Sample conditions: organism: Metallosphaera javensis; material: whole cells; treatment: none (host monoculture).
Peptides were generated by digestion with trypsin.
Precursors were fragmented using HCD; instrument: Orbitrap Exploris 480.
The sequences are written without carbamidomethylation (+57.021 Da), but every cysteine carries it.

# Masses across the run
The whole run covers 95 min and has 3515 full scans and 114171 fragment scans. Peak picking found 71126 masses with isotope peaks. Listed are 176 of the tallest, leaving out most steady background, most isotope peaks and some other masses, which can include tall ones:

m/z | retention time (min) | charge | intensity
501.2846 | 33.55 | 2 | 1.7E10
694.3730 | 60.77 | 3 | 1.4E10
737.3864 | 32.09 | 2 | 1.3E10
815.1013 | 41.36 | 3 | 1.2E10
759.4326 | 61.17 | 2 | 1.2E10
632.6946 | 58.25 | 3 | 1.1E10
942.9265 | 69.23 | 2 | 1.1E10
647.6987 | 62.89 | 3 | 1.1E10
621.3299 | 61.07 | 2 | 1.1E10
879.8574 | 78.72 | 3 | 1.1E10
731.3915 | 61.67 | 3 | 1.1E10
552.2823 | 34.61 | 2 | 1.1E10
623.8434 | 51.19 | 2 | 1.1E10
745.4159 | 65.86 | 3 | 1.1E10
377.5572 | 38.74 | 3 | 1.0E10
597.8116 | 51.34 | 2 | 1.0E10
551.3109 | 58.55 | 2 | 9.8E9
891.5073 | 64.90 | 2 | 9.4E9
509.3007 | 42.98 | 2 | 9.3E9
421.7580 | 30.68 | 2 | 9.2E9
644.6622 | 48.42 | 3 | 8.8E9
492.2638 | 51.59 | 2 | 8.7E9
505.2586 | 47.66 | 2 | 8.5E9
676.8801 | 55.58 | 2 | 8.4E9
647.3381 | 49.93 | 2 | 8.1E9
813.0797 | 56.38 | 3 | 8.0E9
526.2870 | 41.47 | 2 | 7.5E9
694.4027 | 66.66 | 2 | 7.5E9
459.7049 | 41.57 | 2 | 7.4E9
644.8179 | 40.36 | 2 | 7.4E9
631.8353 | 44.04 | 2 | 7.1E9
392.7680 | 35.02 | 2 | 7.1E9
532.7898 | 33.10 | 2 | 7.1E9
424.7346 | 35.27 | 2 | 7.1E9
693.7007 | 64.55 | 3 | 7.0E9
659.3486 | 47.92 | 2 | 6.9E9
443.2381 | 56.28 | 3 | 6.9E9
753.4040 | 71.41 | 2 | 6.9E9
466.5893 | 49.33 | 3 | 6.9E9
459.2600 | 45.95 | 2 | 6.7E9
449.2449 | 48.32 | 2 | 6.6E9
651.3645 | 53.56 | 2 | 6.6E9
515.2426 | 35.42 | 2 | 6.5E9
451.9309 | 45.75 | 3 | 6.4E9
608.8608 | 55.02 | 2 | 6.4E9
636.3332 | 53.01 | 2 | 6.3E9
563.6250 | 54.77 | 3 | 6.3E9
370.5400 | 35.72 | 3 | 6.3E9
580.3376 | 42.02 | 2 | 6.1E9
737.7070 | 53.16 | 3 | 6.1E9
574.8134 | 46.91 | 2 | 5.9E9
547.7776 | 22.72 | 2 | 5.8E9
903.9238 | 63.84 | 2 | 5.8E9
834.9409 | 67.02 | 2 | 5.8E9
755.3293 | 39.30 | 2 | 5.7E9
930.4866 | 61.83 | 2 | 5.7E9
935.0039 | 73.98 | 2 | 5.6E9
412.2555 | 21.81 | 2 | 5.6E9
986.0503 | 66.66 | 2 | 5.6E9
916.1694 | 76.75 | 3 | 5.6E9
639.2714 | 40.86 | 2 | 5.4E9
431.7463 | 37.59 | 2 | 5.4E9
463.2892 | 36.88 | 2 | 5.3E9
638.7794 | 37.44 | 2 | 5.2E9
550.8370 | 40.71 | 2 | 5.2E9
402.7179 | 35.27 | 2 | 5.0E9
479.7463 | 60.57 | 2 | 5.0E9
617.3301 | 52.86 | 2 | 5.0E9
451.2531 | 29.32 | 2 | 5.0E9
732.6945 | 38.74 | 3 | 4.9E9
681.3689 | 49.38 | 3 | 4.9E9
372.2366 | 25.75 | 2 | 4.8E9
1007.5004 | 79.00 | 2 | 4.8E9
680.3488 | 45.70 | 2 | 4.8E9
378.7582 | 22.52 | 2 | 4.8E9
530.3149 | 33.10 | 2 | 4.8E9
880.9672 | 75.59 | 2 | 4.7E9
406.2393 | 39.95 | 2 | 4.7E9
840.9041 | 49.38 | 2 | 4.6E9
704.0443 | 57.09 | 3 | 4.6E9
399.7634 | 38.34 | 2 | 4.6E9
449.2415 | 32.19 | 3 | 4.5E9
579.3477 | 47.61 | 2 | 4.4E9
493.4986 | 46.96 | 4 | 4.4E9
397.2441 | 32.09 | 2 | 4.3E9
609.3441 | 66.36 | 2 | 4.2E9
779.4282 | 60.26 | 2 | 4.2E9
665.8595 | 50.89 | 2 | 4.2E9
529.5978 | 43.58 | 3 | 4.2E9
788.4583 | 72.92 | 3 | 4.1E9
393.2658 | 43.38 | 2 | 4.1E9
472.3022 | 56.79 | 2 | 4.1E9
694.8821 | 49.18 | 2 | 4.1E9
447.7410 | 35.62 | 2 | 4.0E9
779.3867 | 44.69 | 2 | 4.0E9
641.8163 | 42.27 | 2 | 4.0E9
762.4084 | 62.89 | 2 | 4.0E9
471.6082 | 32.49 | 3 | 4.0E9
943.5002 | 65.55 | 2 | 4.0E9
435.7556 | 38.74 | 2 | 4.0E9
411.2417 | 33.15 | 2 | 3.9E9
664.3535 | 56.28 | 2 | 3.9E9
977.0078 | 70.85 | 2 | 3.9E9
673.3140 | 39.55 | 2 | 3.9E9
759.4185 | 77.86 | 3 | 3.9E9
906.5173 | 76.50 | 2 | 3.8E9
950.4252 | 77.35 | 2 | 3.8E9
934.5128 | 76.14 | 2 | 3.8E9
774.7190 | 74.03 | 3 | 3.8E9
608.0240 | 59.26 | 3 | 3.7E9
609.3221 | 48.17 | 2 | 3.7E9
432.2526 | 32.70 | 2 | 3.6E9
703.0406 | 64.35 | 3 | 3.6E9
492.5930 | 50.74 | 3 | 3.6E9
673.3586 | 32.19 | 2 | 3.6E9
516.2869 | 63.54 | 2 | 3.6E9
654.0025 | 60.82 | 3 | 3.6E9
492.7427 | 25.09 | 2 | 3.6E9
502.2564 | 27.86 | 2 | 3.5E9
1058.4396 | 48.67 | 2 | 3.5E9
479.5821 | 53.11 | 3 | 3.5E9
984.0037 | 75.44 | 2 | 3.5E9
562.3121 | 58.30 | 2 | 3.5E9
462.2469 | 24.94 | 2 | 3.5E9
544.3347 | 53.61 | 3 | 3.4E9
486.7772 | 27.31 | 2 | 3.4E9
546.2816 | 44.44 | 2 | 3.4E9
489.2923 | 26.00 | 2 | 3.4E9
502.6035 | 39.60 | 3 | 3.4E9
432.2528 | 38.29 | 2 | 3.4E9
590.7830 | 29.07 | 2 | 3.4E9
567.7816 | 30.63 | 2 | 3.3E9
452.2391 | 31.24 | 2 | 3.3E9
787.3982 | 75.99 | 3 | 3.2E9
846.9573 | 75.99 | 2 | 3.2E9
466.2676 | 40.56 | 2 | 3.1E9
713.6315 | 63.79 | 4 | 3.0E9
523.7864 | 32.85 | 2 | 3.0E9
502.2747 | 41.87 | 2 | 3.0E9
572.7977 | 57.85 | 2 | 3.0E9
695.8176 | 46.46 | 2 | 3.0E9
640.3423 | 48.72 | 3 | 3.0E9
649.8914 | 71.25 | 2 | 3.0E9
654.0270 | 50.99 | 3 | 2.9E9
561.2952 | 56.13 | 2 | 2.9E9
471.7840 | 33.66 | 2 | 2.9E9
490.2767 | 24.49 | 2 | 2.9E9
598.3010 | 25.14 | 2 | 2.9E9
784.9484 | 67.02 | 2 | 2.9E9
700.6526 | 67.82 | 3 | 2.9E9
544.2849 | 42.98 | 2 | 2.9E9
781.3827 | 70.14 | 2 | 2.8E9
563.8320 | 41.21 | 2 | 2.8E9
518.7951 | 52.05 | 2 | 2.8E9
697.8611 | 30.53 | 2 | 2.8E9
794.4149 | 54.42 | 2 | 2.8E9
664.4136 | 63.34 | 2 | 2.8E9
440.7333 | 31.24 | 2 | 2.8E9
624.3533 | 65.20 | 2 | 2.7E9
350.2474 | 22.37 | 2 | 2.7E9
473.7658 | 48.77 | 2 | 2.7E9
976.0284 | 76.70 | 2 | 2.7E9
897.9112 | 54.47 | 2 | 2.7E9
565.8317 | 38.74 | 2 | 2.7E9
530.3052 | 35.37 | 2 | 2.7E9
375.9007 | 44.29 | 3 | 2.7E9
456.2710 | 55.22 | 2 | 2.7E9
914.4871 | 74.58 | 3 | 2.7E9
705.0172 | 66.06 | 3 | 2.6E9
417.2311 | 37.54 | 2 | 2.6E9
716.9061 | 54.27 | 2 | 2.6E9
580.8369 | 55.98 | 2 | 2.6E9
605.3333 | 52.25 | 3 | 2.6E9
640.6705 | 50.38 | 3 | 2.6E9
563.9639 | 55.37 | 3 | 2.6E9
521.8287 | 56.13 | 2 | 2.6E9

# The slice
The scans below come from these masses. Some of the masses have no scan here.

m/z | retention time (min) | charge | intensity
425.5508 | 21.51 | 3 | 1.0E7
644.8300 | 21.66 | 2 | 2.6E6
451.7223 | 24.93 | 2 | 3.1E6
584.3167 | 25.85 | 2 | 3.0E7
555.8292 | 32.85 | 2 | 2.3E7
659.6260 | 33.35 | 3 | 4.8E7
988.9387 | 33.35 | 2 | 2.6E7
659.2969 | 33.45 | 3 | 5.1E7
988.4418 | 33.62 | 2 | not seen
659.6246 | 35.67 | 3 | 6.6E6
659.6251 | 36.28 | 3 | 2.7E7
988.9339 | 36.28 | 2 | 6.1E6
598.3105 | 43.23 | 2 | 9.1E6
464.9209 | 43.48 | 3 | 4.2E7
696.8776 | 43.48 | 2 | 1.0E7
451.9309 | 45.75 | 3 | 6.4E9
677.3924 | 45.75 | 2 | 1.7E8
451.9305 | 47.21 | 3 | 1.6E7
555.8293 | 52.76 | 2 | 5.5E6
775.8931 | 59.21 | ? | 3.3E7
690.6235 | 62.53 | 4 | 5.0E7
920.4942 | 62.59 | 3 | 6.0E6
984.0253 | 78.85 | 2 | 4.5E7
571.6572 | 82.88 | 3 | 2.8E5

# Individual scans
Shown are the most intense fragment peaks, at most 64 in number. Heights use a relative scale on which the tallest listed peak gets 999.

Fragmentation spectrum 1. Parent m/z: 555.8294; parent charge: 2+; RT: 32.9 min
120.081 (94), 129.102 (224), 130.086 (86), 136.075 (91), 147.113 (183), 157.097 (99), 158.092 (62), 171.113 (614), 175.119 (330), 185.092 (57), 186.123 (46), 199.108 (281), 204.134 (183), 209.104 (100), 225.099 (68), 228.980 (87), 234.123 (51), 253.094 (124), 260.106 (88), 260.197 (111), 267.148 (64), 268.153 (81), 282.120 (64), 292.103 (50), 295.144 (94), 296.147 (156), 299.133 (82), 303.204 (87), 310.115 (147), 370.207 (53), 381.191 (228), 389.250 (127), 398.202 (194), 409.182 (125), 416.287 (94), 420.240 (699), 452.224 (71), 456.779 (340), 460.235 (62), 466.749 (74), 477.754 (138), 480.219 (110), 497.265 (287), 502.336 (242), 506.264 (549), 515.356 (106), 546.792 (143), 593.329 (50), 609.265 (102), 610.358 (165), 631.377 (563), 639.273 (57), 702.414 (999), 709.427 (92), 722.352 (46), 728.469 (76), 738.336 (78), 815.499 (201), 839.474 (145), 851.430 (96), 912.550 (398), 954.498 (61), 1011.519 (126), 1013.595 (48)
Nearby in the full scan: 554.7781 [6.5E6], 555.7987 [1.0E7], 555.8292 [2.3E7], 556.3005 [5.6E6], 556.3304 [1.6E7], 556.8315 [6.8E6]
Putative IDs:
1) PTPSNVVLVGK: very strong, 99%
Matched peaks: 171.113 = a2; 912.550 = y9; 456.779 = y9²⁺; 199.108 = b2; 129.102 = y1-H2O; 815.499 = y8; 398.202 = internal PSNV; 147.113 = y1; 204.134 = y2; 610.358 = internal PSNVVL; 515.356 = y5; 416.287 = y4; 303.204 = y3; 130.086 = y1-NH3; 299.133 = internal PSN; 728.469 = y7; 1013.595 = y10; 186.123 = y2-H2O

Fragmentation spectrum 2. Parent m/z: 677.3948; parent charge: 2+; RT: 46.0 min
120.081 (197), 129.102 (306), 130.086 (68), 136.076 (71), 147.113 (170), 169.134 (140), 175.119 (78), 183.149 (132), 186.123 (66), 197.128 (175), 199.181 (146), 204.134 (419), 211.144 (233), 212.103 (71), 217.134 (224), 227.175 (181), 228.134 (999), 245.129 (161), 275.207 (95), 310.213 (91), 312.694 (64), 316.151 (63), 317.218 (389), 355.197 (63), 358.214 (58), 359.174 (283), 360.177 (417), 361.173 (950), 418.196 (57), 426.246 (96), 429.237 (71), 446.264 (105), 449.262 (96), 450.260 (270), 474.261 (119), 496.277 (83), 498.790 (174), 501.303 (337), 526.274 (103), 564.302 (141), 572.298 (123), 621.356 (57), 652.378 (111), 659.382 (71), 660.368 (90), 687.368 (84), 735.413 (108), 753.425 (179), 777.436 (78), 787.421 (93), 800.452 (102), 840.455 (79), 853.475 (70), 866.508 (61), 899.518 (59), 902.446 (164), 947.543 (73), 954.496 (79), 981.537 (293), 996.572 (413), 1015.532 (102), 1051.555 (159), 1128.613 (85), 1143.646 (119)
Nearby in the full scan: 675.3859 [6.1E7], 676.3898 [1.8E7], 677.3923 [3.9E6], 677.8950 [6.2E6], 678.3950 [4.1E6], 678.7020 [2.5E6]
Putative IDs:
1) IPFPVIADPEKK: very strong, 99%
Matched peaks: 996.572 = y9; 501.303 = y4; 129.102 = y1-H2O; 450.260 = y8²⁺; 211.144 = b2; 120.081 = imm. F; 498.790 = y9²⁺; 147.113 = y1; 183.149 = a2; 1143.646 = y10; 800.452 = y7; 275.207 = y2; 310.213 = internal PVI; 687.368 = y6; 496.277 = internal PVIAD; 853.475 = b8; 130.086 = y1-NH3; 355.197 = internal PEK; 899.518 = y8; 358.214 = b3

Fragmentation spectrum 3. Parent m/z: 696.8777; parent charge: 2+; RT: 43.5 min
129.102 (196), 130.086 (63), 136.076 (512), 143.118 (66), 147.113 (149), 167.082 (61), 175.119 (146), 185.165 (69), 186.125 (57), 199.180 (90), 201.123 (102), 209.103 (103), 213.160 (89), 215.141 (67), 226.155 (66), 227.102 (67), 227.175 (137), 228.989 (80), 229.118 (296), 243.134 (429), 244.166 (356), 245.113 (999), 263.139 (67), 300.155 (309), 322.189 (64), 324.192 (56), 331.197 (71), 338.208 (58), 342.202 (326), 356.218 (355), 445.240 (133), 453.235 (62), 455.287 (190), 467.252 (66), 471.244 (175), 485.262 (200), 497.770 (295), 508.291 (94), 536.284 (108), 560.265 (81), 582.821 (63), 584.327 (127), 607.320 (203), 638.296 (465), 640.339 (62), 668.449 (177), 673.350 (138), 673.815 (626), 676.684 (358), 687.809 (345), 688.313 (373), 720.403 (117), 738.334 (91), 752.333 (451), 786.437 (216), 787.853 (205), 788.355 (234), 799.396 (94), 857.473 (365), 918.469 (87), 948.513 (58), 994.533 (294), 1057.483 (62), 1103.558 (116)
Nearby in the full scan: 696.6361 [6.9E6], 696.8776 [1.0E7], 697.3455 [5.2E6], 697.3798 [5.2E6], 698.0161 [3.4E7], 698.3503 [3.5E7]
Putative IDs:
1) LDAVHAIIDNSPK: very strong, 99%
Matched peaks: 857.473 = y8; 244.166 = y2; 342.202 = internal IID; 300.155 = b3; 229.118 = b2; 497.770 = y9²⁺; 994.533 = y9; 786.437 = y7; 607.320 = b6; 129.102 = y1-H2O; 147.113 = y1; 673.350 = y6; 445.240 = y4; 720.403 = b7; 536.284 = b5; 201.123 = a2; 508.291 = a5; 560.265 = y5; 331.197 = y3; 226.155 = y2-H2O; 322.189 = internal HAI; 582.821 = y11²⁺; 130.086 = y1-NH3; 640.339 = y12²⁺; 948.513 = b9

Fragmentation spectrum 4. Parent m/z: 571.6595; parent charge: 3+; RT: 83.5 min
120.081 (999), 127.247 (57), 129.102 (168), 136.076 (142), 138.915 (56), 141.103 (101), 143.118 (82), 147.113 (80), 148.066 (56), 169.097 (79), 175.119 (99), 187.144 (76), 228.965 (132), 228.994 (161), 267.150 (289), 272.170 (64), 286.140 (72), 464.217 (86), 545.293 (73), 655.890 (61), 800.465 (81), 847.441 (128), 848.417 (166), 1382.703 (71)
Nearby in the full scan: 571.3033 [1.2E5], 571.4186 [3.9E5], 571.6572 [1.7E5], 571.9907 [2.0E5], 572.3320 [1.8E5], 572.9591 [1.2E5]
Putative IDs: no peptide assigned

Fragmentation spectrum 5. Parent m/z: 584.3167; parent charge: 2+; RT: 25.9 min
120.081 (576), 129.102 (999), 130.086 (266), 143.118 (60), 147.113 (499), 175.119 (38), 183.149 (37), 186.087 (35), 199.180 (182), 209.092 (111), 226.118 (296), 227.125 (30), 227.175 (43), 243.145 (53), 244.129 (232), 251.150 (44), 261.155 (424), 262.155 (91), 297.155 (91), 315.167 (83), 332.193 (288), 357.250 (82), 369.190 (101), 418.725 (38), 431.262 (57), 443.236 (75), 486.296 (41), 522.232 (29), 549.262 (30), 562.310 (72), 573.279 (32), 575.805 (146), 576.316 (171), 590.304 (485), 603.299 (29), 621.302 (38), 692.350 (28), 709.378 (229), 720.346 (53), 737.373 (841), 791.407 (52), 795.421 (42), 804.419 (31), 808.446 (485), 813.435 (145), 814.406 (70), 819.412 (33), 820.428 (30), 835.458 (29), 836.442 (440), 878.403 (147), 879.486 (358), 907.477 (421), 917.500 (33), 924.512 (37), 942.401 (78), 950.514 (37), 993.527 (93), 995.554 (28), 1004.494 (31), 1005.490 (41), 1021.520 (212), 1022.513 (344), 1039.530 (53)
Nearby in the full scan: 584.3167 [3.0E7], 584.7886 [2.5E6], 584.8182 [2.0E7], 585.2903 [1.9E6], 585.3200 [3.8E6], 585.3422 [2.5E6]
Putative IDs:
1) RASAGFFVANK: very strong, 99%
Matched peaks: 129.102 = y1-H2O; 737.373 = b7; 120.081 = imm. F; 147.113 = y1; 590.304 = b6; 808.446 = a8; 836.442 = b8; 261.155 = y2; 907.477 = b9; 879.486 = a9; 332.193 = y3; 130.086 = y1-NH3; 244.129 = y2-NH3; 709.378 = a7; 1021.520 = b10; 575.805 = p-NH3²⁺; 369.190 = b7²⁺; 993.527 = a10; 315.167 = y3-NH3; 443.236 = b5; 562.310 = a6; 431.262 = y4; 243.145 = y2-H2O; 720.346 = b7-NH3; 418.725 = b8²⁺; 186.087 = internal AN; 819.412 = b8-NH3; 573.279 = b6-NH3; 1004.494 = b10-NH3

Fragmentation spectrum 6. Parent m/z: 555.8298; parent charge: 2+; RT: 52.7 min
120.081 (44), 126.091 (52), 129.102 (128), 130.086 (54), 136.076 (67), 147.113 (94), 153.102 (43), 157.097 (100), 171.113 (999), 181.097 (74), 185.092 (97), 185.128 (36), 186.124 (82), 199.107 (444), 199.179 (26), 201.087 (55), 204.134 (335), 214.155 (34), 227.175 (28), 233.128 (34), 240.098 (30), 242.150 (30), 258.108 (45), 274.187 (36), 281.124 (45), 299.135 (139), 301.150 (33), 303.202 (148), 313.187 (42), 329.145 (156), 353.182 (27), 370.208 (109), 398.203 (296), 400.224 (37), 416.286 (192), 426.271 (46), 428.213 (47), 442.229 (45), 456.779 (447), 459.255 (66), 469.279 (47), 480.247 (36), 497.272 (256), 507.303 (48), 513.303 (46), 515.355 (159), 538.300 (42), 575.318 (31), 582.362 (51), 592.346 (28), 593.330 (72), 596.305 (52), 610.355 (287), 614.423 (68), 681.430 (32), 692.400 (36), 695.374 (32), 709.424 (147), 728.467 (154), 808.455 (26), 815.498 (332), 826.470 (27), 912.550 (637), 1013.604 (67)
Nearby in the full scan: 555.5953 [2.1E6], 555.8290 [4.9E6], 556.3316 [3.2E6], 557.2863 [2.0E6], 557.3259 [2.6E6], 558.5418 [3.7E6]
The same precursor as scan 1, but 20 min later. The peaks in common include scan 1's y3, y4, y5, y7, y8, y9, y9²⁺ and y10.
Putative IDs:
1) PTPSNVVLVGK: very strong, 99%
Matched peaks: 171.113 = a2; 912.550 = y9; 456.779 = y9²⁺; 199.107 = b2; 204.134 = y2; 815.498 = y8; 398.203 = internal PSNV; 610.355 = internal PSNVVL; 497.272 = internal PSNVV; 416.286 = y4; 515.355 = y5; 728.467 = y7; 303.202 = y3; 299.135 = internal PSN; 129.102 = y1-H2O; 157.097 = internal VG; 185.092 = internal PS; 147.113 = y1; 186.124 = y2-H2O; 181.097 = b2-H2O; 614.423 = y6; 1013.604 = y10; 130.086 = y1-NH3; 596.305 = b6; 507.303 = y10²⁺; 426.271 = internal NVVL; 281.124 = internal PSN-H2O; 313.187 = internal NVV; 301.150 = internal SNV; 695.374 = b7; 808.455 = b8

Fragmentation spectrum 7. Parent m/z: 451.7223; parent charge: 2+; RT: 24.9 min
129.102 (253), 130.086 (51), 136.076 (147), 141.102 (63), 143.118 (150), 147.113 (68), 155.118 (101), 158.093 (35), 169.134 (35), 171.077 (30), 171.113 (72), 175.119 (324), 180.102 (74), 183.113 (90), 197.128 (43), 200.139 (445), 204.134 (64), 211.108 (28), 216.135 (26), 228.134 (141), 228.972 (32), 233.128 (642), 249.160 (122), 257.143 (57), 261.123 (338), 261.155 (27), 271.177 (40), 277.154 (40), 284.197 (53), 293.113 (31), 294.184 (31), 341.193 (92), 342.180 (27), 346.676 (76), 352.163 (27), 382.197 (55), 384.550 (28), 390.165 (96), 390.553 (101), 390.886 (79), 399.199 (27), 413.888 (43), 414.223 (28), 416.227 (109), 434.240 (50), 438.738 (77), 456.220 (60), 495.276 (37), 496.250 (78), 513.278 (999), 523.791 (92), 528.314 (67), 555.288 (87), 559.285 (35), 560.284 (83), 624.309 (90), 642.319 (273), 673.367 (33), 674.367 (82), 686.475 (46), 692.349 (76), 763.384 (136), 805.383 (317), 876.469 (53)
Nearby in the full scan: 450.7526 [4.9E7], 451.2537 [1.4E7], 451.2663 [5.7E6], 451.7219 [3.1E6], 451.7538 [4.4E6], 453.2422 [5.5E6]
Putative IDs:
1) PYEPGPSR: very strong, 99%
Matched peaks: 513.278 = y5; 233.128 = a2; 261.123 = b2; 175.119 = y1; 805.383 = y7; 642.319 = y6; 136.076 = imm. Y; 416.227 = y4; 390.165 = b3; 341.193 = y3-H2O; 624.309 = y6-H2O; 496.250 = y5-NH3; 257.143 = y5²⁺; 158.093 = y1-NH3; 293.113 = internal YE; 342.180 = y3-NH3; 399.199 = y4-NH3

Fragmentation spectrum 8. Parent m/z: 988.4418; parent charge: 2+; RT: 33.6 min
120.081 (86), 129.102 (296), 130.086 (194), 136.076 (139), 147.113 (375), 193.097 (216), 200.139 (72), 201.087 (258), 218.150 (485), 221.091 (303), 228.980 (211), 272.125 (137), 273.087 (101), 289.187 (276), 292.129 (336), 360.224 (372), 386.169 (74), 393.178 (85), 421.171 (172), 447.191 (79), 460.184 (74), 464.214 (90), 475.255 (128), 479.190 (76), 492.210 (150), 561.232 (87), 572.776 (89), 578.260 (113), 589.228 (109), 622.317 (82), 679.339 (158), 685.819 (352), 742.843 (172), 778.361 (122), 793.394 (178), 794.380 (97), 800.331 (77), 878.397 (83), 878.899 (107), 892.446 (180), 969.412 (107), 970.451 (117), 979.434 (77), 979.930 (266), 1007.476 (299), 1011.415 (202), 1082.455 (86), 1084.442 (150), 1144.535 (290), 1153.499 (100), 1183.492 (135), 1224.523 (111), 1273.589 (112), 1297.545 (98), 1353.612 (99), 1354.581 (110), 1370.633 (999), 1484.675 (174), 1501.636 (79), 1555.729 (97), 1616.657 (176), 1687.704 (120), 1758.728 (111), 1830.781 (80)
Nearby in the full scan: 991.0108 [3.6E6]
Putative IDs:
1) GYAEANPEHDVNGFDAAAK: very strong, 99%
Matched peaks: 1370.633 = y13; 218.150 = y2; 147.113 = y1; 360.224 = y4; 685.819 = y13²⁺; 292.129 = b3; 221.091 = b2; 1007.476 = y10; 129.102 = y1-H2O; 1144.535 = y11; 289.187 = y3; 979.930 = p-NH3²⁺; 201.087 = internal AE; 193.097 = a2; 130.086 = y1-NH3; 892.446 = y9; 793.394 = y8; 1616.657 = b15; 1484.675 = y14; 742.843 = y14²⁺; 421.171 = b4; 679.339 = y7; 492.210 = b5; 1084.442 = b10; 136.076 = imm. Y; 272.125 = internal AEA; 1183.492 = b11; 475.255 = y5; 778.361 = y15²⁺; 1687.704 = b16; 578.260 = internal PEHDV; 1273.589 = y12; 1758.728 = b17; 1354.581 = b13; 589.228 = b6-NH3; 969.412 = b9; 878.899 = y17²⁺+i; 1353.612 = y13-NH3; 1297.545 = b12; 1555.729 = y15; 464.214 = a5; 572.776 = y11²⁺; 120.081 = imm. F; 393.178 = a4; 878.397 = y17²⁺; 622.317 = y6; 1501.636 = b14; 979.434 = p-H2O²⁺; 800.331 = b15-NH3²⁺; 479.190 = internal PEHD; 386.169 = internal AEAN; 200.139 = y2-H2O

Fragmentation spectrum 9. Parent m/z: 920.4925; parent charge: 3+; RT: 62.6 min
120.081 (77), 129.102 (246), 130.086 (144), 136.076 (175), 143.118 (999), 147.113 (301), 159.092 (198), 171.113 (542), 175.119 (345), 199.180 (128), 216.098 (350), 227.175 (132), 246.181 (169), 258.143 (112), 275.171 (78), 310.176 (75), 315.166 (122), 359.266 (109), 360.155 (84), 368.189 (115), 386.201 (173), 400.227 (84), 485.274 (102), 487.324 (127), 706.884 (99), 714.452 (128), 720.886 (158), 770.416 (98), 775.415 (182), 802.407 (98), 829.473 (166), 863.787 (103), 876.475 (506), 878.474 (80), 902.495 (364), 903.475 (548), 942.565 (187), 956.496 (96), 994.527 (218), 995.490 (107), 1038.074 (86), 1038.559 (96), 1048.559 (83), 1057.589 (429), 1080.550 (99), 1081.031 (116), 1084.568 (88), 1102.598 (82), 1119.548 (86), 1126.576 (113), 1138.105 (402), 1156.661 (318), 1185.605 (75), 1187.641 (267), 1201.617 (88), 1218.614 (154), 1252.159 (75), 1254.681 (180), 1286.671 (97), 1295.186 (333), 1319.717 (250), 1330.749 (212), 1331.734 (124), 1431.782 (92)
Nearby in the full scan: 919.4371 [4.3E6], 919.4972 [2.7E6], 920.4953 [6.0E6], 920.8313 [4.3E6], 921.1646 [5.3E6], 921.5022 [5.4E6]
Putative IDs:
1) AVSQVAELRGDKWYVDLDNIQIVK: very strong, 99%
Matched peaks: 143.118 = a2; 903.475 = y15²⁺; 171.113 = b2; 1057.589 = y9; 1138.105 = y19²⁺; 216.098 = internal SQ; 1295.186 = y22²⁺; 1156.661 = y10; 147.113 = y1; 1187.641 = y20²⁺; 1319.717 = y11; 129.102 = y1-H2O; 994.527 = b10-NH3; 159.092 = imm. W; 942.565 = y8; 1254.681 = b12; 136.076 = imm. Y; 386.201 = b4; 246.181 = y2; 829.473 = y7; 720.886 = b13²⁺; 130.086 = y1-NH3; 714.452 = y6; 487.324 = y4; 315.166 = internal VSQ; 368.189 = b4-H2O; 1126.576 = b11; 258.143 = b3; 359.266 = y3; 485.274 = b5; 1080.550 = b19²⁺; 802.407 = b14²⁺; 1286.671 = y22-NH3²⁺; 1038.074 = y17²⁺; 1102.598 = y18²⁺

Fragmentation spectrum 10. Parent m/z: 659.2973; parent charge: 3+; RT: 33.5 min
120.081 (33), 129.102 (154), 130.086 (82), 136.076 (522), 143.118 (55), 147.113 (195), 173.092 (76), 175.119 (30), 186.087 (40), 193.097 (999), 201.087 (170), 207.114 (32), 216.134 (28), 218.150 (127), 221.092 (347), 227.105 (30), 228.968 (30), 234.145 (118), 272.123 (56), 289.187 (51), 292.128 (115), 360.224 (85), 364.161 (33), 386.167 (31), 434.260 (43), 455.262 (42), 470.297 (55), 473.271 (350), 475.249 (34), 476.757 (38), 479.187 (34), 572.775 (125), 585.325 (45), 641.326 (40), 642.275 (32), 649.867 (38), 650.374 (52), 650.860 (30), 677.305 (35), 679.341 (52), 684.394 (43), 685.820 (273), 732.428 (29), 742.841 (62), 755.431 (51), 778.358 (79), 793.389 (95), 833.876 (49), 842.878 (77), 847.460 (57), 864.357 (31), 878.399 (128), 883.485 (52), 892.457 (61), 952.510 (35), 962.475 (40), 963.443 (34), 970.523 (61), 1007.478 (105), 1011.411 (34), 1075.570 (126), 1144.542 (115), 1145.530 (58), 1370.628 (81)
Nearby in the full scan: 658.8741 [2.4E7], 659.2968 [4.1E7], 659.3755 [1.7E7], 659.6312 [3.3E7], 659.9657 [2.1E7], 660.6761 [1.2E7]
Same neutral mass as scan 8, at another charge and at about the same time. Recurring here: scan 8's y10, y11, y11²⁺, y13, y13²⁺, y14²⁺, y15²⁺ and y17²⁺.
Putative IDs:
1) GYAEANPEHDVNGFDAAAK: very strong, 99%
Matched peaks: 193.097 = a2; 136.076 = imm. Y; 221.092 = b2; 685.820 = y13²⁺; 147.113 = y1; 201.087 = internal AE; 129.102 = y1-H2O; 878.399 = y17²⁺; 218.150 = y2; 572.775 = y11²⁺; 1144.542 = y11; 292.128 = b3; 1007.478 = y10; 793.389 = y8; 360.224 = y4; 130.086 = y1-NH3; 1370.628 = y13; 778.358 = y15²⁺; 842.878 = y16²⁺; 173.092 = internal AE-CO; 742.841 = y14²⁺; 892.457 = y9; 272.123 = internal AEA; 679.341 = y7; 289.187 = y3; 833.876 = y16-H2O²⁺; 186.087 = internal AN; 677.305 = y13-NH3²⁺; 475.249 = y5; 479.187 = internal PEHD; 364.161 = internal PEH; 120.081 = imm. F; 386.167 = internal AEAN

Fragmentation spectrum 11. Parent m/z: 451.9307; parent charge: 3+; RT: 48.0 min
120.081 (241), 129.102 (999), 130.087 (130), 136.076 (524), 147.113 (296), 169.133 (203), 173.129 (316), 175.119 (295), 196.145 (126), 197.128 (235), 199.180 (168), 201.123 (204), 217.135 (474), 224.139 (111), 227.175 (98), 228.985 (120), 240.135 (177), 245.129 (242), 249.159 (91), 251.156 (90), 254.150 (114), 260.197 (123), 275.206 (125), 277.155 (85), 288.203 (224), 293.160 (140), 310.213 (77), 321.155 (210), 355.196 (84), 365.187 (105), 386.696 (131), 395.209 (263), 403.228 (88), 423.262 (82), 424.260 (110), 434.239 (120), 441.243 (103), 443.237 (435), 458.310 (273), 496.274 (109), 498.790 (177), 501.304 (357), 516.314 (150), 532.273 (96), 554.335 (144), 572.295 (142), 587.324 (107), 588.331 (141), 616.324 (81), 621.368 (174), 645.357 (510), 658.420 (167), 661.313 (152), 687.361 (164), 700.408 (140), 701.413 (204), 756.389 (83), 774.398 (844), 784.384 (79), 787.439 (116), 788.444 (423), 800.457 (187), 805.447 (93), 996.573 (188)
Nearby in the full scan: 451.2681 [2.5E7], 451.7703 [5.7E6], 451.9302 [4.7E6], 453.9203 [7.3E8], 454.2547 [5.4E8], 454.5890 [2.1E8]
Same neutral mass as scan 2, at another charge, but 2 min later. The peaks in common include scan 2's y1, y2, y4, y6, y7, y9 and y9²⁺.
Putative IDs:
1) IPFPVIADPEKK: very strong, 99%
Matched peaks: 129.102 = y1-H2O; 501.304 = y4; 147.113 = y1; 120.081 = imm. F; 996.573 = y9; 800.457 = y7; 498.790 = y9²⁺; 687.361 = y6; 554.335 = b5; 130.087 = y1-NH3; 275.206 = y2; 251.156 = y4²⁺; 616.324 = y5

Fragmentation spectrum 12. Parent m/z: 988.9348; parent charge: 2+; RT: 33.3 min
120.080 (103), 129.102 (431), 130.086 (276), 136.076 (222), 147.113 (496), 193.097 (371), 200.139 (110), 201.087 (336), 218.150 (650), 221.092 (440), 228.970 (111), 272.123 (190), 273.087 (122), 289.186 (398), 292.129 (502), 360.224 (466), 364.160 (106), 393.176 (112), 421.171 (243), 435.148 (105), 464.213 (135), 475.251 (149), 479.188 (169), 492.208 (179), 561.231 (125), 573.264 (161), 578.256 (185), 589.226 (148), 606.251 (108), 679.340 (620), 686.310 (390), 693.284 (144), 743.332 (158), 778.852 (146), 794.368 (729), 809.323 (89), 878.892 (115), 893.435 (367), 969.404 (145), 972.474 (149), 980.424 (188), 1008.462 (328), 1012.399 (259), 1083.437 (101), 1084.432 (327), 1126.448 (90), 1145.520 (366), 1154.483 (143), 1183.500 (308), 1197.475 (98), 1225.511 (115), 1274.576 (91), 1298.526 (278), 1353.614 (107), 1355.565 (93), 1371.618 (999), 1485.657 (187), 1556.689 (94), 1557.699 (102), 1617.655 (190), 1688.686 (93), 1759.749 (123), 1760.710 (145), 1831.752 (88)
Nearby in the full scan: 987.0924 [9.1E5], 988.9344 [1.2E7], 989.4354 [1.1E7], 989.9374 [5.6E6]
Against scan 10, the neutral mass is about 0.98 Da heavier. Shared peaks include scan 10's b2, b3, y1, y2, y3, y4, y5 and y7. Shifted by that mass, divided by the ion's charge: that scan's y8 to 794.368, y9 to 893.435, y10 to 1008.462, y11 to 1145.520, y11²⁺ to 573.264.
Putative IDs:
1) GYAEANPEHDVN[Deamidated]GFDAAAK: very strong, 99%
Matched peaks: 1371.618 = y13; 794.368 = y8; 218.150 = y2; 679.340 = y7; 292.129 = b3; 147.113 = y1; 360.224 = y4; 221.092 = b2; 129.102 = y1-H2O; 289.186 = y3; 686.310 = y13²⁺; 193.097 = a2; 893.435 = y9; 1145.520 = y11; 201.087 = internal AE; 1008.462 = y10; 1084.432 = b10; 1183.500 = b11; 1298.526 = b12; 130.086 = y1-NH3; 421.171 = b4; 136.076 = imm. Y; 272.123 = internal AEA; 1617.655 = b15; 980.424 = p-NH3²⁺; 1485.657 = y14; 578.256 = a6; 492.208 = b5; 479.188 = internal PEHD; 573.264 = y11²⁺; 743.332 = y14²⁺; 475.251 = y5; 589.226 = b6-NH3; 778.852 = y15²⁺; 969.404 = b9; 693.284 = internal PEHDVN[Deamidated]; 464.213 = a5; 878.892 = y17²⁺; 393.176 = a4; 200.139 = y2-H2O; 606.251 = b6; 1353.614 = y13-H2O; 364.160 = internal PEH; 435.148 = internal N[Deamidated]GFD; 120.080 = imm. F; 1557.699 = y15+i; 1556.689 = y15; 1688.686 = b16; 809.323 = b15²⁺

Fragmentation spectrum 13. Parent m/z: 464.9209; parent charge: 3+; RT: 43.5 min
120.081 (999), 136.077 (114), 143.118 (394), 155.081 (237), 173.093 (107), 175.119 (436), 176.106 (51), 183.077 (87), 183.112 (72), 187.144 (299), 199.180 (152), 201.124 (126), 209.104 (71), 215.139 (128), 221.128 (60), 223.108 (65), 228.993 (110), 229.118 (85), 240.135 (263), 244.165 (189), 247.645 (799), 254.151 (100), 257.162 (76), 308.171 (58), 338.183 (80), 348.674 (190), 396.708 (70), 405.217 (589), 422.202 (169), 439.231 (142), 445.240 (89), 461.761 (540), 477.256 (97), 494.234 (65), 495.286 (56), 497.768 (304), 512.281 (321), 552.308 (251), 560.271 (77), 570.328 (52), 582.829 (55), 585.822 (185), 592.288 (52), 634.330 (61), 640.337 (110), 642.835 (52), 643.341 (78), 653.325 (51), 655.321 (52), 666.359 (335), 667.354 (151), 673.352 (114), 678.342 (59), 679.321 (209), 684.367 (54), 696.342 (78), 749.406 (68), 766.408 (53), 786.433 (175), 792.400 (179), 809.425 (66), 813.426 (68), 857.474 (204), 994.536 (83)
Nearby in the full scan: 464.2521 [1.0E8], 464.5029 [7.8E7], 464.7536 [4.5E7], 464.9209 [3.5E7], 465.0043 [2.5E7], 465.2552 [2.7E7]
Same neutral mass as scan 3, at another charge and at about the same time. The peaks in common include scan 3's y5, y6, y7, y8, y9, y9²⁺, y11²⁺ and y12²⁺.
Putative IDs:
1) LDAVHAIIDNSPK: strong, 90%
Matched peaks: 497.768 = y9²⁺; 857.474 = y8; 244.165 = y2; 786.433 = y7; 201.124 = a2; 673.352 = y6; 640.337 = y12²⁺; 445.240 = y4; 229.118 = b2; 994.536 = y9; 560.271 = y5; 582.829 = y11²⁺

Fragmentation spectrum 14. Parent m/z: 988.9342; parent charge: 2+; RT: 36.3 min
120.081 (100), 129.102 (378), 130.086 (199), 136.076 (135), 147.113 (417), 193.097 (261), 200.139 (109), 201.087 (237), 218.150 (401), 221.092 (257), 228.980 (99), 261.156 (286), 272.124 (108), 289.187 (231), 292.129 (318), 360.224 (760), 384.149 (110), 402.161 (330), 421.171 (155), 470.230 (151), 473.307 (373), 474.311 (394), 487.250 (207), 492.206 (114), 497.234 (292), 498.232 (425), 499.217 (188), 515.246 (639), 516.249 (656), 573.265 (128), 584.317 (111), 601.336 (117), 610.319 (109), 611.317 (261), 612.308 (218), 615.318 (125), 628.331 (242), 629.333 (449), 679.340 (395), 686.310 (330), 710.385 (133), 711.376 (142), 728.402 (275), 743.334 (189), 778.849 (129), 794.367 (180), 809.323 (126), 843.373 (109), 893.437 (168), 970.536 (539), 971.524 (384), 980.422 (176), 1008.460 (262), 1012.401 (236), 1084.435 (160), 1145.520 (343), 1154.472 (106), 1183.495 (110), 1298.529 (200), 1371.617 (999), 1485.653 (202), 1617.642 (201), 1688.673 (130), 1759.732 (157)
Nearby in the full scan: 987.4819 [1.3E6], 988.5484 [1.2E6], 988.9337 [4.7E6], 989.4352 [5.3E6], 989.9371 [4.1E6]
The same precursor as scan 12, but 3 min later. Shared peaks include that scan's y10, y11, y11²⁺, y13, y13²⁺, y14, y14²⁺ and y15²⁺.
Putative IDs:
1) GYAEANPEHDVN[Deamidated]GFDAAAK: very strong, 99%
Matched peaks: 1371.617 = y13; 360.224 = y4; 147.113 = y1; 218.150 = y2; 679.340 = y7; 129.102 = y1-H2O; 1145.520 = y11; 686.310 = y13²⁺; 292.129 = b3; 1008.460 = y10; 193.097 = a2; 221.092 = b2; 201.087 = internal AE; 289.187 = y3; 1485.653 = y14; 1617.642 = b15; 1298.529 = b12; 130.086 = y1-NH3; 743.334 = y14²⁺; 794.367 = y8; 980.422 = p-NH3²⁺; 893.437 = y9; 1084.435 = b10; 1759.732 = b17; 421.171 = b4; 136.076 = imm. Y; 1688.673 = b16; 778.849 = y15²⁺; 573.265 = y11²⁺; 809.323 = b15²⁺; 492.206 = b5; 1183.495 = b11; 843.373 = y16²⁺; 200.139 = y2-H2O; 272.124 = internal AEA; 120.081 = imm. F

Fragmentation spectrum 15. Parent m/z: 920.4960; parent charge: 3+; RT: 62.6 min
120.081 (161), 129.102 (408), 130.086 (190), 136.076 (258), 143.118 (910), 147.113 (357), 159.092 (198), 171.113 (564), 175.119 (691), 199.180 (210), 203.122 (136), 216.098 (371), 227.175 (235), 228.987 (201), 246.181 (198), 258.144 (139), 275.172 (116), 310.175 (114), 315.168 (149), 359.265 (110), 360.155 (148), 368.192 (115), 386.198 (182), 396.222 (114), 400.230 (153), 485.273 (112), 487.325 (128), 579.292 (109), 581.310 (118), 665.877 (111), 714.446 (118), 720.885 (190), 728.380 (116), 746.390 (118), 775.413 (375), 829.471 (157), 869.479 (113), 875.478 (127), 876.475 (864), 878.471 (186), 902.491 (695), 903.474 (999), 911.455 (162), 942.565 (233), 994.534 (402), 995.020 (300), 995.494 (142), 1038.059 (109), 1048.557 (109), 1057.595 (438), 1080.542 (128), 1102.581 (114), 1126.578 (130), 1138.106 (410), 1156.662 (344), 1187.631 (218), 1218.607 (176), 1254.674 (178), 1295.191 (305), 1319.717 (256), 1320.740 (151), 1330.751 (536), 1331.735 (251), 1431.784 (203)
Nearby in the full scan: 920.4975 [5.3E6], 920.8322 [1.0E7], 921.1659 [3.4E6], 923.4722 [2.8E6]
The same precursor as scan 9 and at about the same time. Recurring here: that scan's y10, y11, y15²⁺, y17²⁺, y18²⁺, y19²⁺, y20²⁺ and y22²⁺.
Putative IDs:
1) AVSQVAELRGDKWYVDLDNIQIVK: very strong, 99%
Matched peaks: 903.474 = y15²⁺; 143.118 = a2; 171.113 = b2; 1057.595 = y9; 1138.106 = y19²⁺; 129.102 = y1-H2O; 994.534 = b10-NH3; 216.098 = internal SQ; 147.113 = y1; 1156.662 = y10; 1295.191 = y22²⁺; 136.076 = imm. Y; 1319.717 = y11; 942.565 = y8; 1187.631 = y20²⁺; 246.181 = y2; 159.092 = imm. W; 130.086 = y1-NH3; 720.885 = b13²⁺; 386.198 = b4; 1254.674 = b12; 829.471 = y7; 315.168 = internal VSQ; 258.144 = b3; 1126.578 = b11; 487.325 = y4; 1080.542 = b19²⁺; 714.446 = y6; 368.192 = b4-H2O; 1102.581 = y18²⁺; 485.273 = b5; 359.265 = y3; 1038.059 = y17²⁺

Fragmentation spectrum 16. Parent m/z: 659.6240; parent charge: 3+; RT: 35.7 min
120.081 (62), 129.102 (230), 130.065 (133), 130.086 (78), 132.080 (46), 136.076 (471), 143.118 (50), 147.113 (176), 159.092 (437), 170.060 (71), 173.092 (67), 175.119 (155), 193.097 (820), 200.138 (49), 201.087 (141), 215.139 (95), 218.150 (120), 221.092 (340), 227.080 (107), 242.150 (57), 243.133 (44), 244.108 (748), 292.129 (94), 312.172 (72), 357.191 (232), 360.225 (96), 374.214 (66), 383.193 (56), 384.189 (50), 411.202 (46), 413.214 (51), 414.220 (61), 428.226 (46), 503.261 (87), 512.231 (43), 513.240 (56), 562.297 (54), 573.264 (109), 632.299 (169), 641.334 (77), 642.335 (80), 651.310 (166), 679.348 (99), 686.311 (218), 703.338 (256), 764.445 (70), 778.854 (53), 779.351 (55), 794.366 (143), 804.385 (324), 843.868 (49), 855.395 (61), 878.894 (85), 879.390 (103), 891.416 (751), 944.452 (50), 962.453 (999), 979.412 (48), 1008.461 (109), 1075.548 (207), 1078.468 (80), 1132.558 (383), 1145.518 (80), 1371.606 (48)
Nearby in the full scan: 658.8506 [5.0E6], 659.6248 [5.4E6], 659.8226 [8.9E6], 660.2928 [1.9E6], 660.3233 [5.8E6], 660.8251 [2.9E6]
Same neutral mass as scan 14, in a different charge state. Shared peaks include that scan's y4, y8, y10, y11, y11²⁺, y13, y13²⁺ and y15²⁺.
Putative IDs:
1) GYAEANPEHDVN[Deamidated]GFDAAAK: very strong, 98%
Matched peaks: 193.097 = a2; 136.076 = imm. Y; 221.092 = b2; 129.102 = y1-H2O; 686.311 = y13²⁺; 147.113 = y1; 794.366 = y8; 218.150 = y2; 573.264 = y11²⁺; 1008.461 = y10; 879.390 = y17²⁺+i; 360.225 = y4; 292.129 = b3; 878.894 = y17²⁺; 1145.518 = y11; 130.086 = y1-NH3; 120.081 = imm. F; 779.351 = y15²⁺+i; 778.854 = y15²⁺; 200.138 = y2-H2O; 1371.606 = y13

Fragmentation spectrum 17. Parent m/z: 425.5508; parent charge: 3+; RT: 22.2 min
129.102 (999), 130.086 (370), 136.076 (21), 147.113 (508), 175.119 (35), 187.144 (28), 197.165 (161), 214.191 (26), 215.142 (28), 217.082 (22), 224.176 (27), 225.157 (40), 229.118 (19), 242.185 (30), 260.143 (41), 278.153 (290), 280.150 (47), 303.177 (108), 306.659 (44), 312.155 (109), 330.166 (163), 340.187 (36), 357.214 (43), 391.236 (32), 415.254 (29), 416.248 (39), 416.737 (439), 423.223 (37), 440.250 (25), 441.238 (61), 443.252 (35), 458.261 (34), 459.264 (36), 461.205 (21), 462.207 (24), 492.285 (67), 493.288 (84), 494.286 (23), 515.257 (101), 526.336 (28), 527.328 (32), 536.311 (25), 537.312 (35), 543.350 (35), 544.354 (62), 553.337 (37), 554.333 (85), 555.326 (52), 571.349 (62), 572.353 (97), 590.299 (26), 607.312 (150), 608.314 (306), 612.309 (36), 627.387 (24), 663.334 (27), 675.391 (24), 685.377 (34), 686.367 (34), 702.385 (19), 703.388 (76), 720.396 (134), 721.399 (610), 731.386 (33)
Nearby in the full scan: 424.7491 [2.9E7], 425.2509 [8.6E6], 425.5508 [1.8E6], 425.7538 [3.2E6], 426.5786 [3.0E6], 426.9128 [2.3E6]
Putative IDs: no reliable match

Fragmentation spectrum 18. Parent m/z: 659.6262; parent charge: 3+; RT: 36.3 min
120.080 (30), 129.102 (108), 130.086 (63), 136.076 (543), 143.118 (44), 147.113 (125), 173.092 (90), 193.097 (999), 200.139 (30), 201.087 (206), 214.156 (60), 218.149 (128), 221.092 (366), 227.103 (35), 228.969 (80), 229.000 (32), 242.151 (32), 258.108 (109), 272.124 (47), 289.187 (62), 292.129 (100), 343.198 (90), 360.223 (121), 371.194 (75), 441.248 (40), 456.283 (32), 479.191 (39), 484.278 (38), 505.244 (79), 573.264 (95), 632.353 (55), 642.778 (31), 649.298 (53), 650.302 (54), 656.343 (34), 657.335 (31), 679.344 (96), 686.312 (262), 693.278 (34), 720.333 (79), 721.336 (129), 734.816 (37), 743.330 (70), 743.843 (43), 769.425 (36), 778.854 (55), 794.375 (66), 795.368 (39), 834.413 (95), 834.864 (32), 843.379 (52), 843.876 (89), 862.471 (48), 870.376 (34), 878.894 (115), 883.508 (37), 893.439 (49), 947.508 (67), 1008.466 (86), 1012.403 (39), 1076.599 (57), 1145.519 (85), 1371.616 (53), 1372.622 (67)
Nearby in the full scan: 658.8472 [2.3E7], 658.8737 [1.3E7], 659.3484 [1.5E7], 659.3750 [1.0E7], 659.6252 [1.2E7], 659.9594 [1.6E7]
The same neutral mass as scan 12, in a different charge state, but 3 min later. Shared peaks include that scan's y10, y11, y11²⁺, y13, y13²⁺, y14²⁺, y15²⁺ and y17²⁺.
Putative IDs:
1) GYAEANPEHDVN[Deamidated]GFDAAAK: very strong, 99%
Matched peaks: 193.097 = a2; 136.076 = imm. Y; 221.092 = b2; 686.312 = y13²⁺; 201.087 = internal AE; 218.149 = y2; 147.113 = y1; 360.223 = y4; 878.894 = y17²⁺; 258.108 = internal DAA; 129.102 = y1-H2O; 292.129 = b3; 679.344 = y7; 573.264 = y11²⁺; 173.092 = internal AE-CO; 343.198 = y4-NH3; 843.876 = y16²⁺+i; 1008.466 = y10; 1145.519 = y11; 743.330 = y14²⁺; 1372.622 = y13+i; 794.375 = y8; 130.086 = y1-NH3; 289.187 = y3; 778.854 = y15²⁺; 1371.616 = y13; 843.379 = y16²⁺; 893.439 = y9; 272.124 = internal AEA; 479.191 = internal PEHD; 734.816 = y14-NH3²⁺; 227.103 = internal PE; 870.376 = y17-NH3²⁺; 834.864 = y16-NH3²⁺; 200.139 = y2-H2O; 120.080 = imm. F

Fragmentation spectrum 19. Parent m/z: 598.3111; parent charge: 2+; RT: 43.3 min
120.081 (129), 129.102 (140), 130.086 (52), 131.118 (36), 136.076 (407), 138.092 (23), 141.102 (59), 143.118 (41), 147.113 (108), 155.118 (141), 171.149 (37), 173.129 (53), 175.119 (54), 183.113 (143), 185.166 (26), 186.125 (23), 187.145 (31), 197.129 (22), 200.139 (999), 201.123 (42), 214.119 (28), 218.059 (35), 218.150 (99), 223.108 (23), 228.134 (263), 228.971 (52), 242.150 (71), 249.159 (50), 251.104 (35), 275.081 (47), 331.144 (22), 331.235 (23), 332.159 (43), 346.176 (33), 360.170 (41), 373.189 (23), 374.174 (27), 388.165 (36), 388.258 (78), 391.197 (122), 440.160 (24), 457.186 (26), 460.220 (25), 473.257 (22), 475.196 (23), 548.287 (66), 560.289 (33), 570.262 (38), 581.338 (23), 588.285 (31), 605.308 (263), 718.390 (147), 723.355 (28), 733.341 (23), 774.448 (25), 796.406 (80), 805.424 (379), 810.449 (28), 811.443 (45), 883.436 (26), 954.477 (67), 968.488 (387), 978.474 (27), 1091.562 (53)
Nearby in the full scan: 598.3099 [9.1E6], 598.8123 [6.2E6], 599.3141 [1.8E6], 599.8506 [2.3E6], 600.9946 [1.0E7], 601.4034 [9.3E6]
Putative IDs:
1) NLYSLGCGIAK: very strong, 99%
Matched peaks: 200.139 = a2; 136.076 = imm. Y; 968.488 = y9; 805.424 = y8; 605.308 = y6; 228.134 = b2; 718.390 = y7; 129.102 = y1-H2O; 391.197 = b3; 147.113 = y1; 218.150 = y2; 388.258 = y4; 242.150 = internal GIA; 548.287 = y5; 130.086 = y1-NH3; 275.081 = internal GCG; 201.123 = y2-NH3; 388.165 = internal LGCG; 251.104 = internal YS; 218.059 = internal GC; 588.285 = y6-NH3; 978.474 = b9; 374.174 = b3-NH3; 460.220 = b4-H2O; 223.108 = internal YS-CO; 331.235 = y3; 373.189 = b3-H2O; 331.144 = internal LGC

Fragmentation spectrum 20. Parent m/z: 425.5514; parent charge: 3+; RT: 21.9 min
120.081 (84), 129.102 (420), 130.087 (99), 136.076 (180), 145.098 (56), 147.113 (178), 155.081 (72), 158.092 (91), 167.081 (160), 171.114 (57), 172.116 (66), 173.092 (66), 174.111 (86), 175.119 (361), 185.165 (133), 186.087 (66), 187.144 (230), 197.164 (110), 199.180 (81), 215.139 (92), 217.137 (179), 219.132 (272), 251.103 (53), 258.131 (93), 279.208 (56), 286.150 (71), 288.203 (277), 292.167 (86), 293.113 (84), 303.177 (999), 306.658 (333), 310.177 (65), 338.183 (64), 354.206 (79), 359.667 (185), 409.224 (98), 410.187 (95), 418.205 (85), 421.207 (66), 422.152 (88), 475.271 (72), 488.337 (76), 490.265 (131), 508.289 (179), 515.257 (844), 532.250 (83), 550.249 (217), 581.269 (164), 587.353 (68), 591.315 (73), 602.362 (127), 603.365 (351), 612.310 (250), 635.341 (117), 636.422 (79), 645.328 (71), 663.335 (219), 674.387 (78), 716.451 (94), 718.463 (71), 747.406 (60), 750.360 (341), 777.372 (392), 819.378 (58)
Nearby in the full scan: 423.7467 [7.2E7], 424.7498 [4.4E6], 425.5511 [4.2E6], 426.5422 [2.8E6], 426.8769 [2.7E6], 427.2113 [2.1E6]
Putative IDs: unidentified

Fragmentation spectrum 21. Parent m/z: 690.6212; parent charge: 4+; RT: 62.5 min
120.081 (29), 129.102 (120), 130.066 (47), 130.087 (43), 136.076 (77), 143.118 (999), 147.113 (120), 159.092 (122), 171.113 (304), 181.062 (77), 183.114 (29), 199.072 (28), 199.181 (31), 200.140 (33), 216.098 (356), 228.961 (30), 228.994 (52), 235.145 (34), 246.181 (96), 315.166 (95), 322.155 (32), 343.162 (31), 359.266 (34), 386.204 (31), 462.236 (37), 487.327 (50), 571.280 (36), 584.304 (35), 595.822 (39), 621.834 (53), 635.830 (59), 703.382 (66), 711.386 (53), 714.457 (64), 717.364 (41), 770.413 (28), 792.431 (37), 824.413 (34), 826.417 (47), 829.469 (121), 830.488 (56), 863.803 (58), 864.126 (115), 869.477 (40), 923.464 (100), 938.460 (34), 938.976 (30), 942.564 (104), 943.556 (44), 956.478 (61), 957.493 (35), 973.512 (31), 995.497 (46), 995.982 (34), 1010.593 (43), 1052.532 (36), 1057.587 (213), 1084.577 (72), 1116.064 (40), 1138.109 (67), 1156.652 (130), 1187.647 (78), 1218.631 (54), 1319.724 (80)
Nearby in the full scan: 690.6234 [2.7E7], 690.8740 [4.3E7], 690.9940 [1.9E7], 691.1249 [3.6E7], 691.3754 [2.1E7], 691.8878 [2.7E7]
Same neutral mass as scan 9, in a different charge state and at about the same time. Shared peaks include scan 9's y4, y6, y8, y9, y10, y11, y19²⁺ and y20²⁺.
Putative IDs:
1) AVSQVAELRGDKWYVDLDNIQIVK: very strong, 99%
Matched peaks: 143.118 = a2; 216.098 = internal SQ; 171.113 = b2; 1057.587 = y9; 1156.652 = y10; 159.092 = imm. W; 129.102 = y1-H2O; 147.113 = y1; 942.564 = y8; 246.181 = y2; 315.166 = internal VSQ; 1319.724 = y11; 1187.647 = y20²⁺; 136.076 = imm. Y; 1138.109 = y19²⁺; 714.457 = y6; 863.803 = y22³⁺; 487.327 = y4; 130.087 = y1-NH3; 957.493 = b17-NH3²⁺; 359.266 = y3; 343.162 = internal LDN; 386.204 = b4

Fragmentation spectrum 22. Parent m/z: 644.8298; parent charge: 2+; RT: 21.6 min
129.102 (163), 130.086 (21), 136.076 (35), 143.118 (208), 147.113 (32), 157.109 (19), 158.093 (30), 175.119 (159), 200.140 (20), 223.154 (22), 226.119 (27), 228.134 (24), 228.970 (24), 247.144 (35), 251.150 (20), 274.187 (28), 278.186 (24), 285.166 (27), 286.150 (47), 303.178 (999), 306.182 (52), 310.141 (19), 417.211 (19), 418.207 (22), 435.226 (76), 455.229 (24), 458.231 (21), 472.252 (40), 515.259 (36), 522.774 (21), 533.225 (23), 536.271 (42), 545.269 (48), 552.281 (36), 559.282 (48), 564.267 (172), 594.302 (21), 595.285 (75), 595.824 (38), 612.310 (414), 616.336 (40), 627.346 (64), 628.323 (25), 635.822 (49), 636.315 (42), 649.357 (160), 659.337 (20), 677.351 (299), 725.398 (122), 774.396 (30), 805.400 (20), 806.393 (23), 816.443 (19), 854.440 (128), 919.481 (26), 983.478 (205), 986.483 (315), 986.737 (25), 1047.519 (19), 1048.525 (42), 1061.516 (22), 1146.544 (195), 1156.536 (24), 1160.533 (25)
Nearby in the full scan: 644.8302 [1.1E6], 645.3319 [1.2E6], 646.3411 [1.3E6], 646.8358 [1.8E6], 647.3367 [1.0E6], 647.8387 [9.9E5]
Putative IDs: no peptide assigned

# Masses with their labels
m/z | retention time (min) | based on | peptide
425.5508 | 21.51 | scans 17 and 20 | unknown
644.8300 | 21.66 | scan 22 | unknown
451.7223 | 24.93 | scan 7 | PYEPGPSR
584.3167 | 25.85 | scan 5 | RASAGFFVANK
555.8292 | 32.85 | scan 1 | PTPSNVVLVGK
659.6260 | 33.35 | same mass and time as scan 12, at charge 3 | GYAEANPEHDVN[Deamidated]GFDAAAK
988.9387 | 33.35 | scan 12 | GYAEANPEHDVN[Deamidated]GFDAAAK
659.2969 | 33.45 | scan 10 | GYAEANPEHDVNGFDAAAK
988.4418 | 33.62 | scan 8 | GYAEANPEHDVNGFDAAAK
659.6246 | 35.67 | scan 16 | GYAEANPEHDVN[Deamidated]GFDAAAK
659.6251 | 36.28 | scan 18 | GYAEANPEHDVN[Deamidated]GFDAAAK
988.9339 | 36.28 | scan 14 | GYAEANPEHDVN[Deamidated]GFDAAAK
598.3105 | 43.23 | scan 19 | NLYSLGCGIAK
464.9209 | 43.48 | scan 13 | LDAVHAIIDNSPK
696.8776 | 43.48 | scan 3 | LDAVHAIIDNSPK
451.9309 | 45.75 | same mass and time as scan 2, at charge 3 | IPFPVIADPEKK
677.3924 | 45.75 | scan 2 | IPFPVIADPEKK
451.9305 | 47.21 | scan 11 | IPFPVIADPEKK
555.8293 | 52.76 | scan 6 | PTPSNVVLVGK
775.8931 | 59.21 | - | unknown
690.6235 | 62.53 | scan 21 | AVSQVAELRGDKWYVDLDNIQIVK
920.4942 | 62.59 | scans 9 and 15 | AVSQVAELRGDKWYVDLDNIQIVK
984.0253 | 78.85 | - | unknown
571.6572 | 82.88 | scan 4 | unknown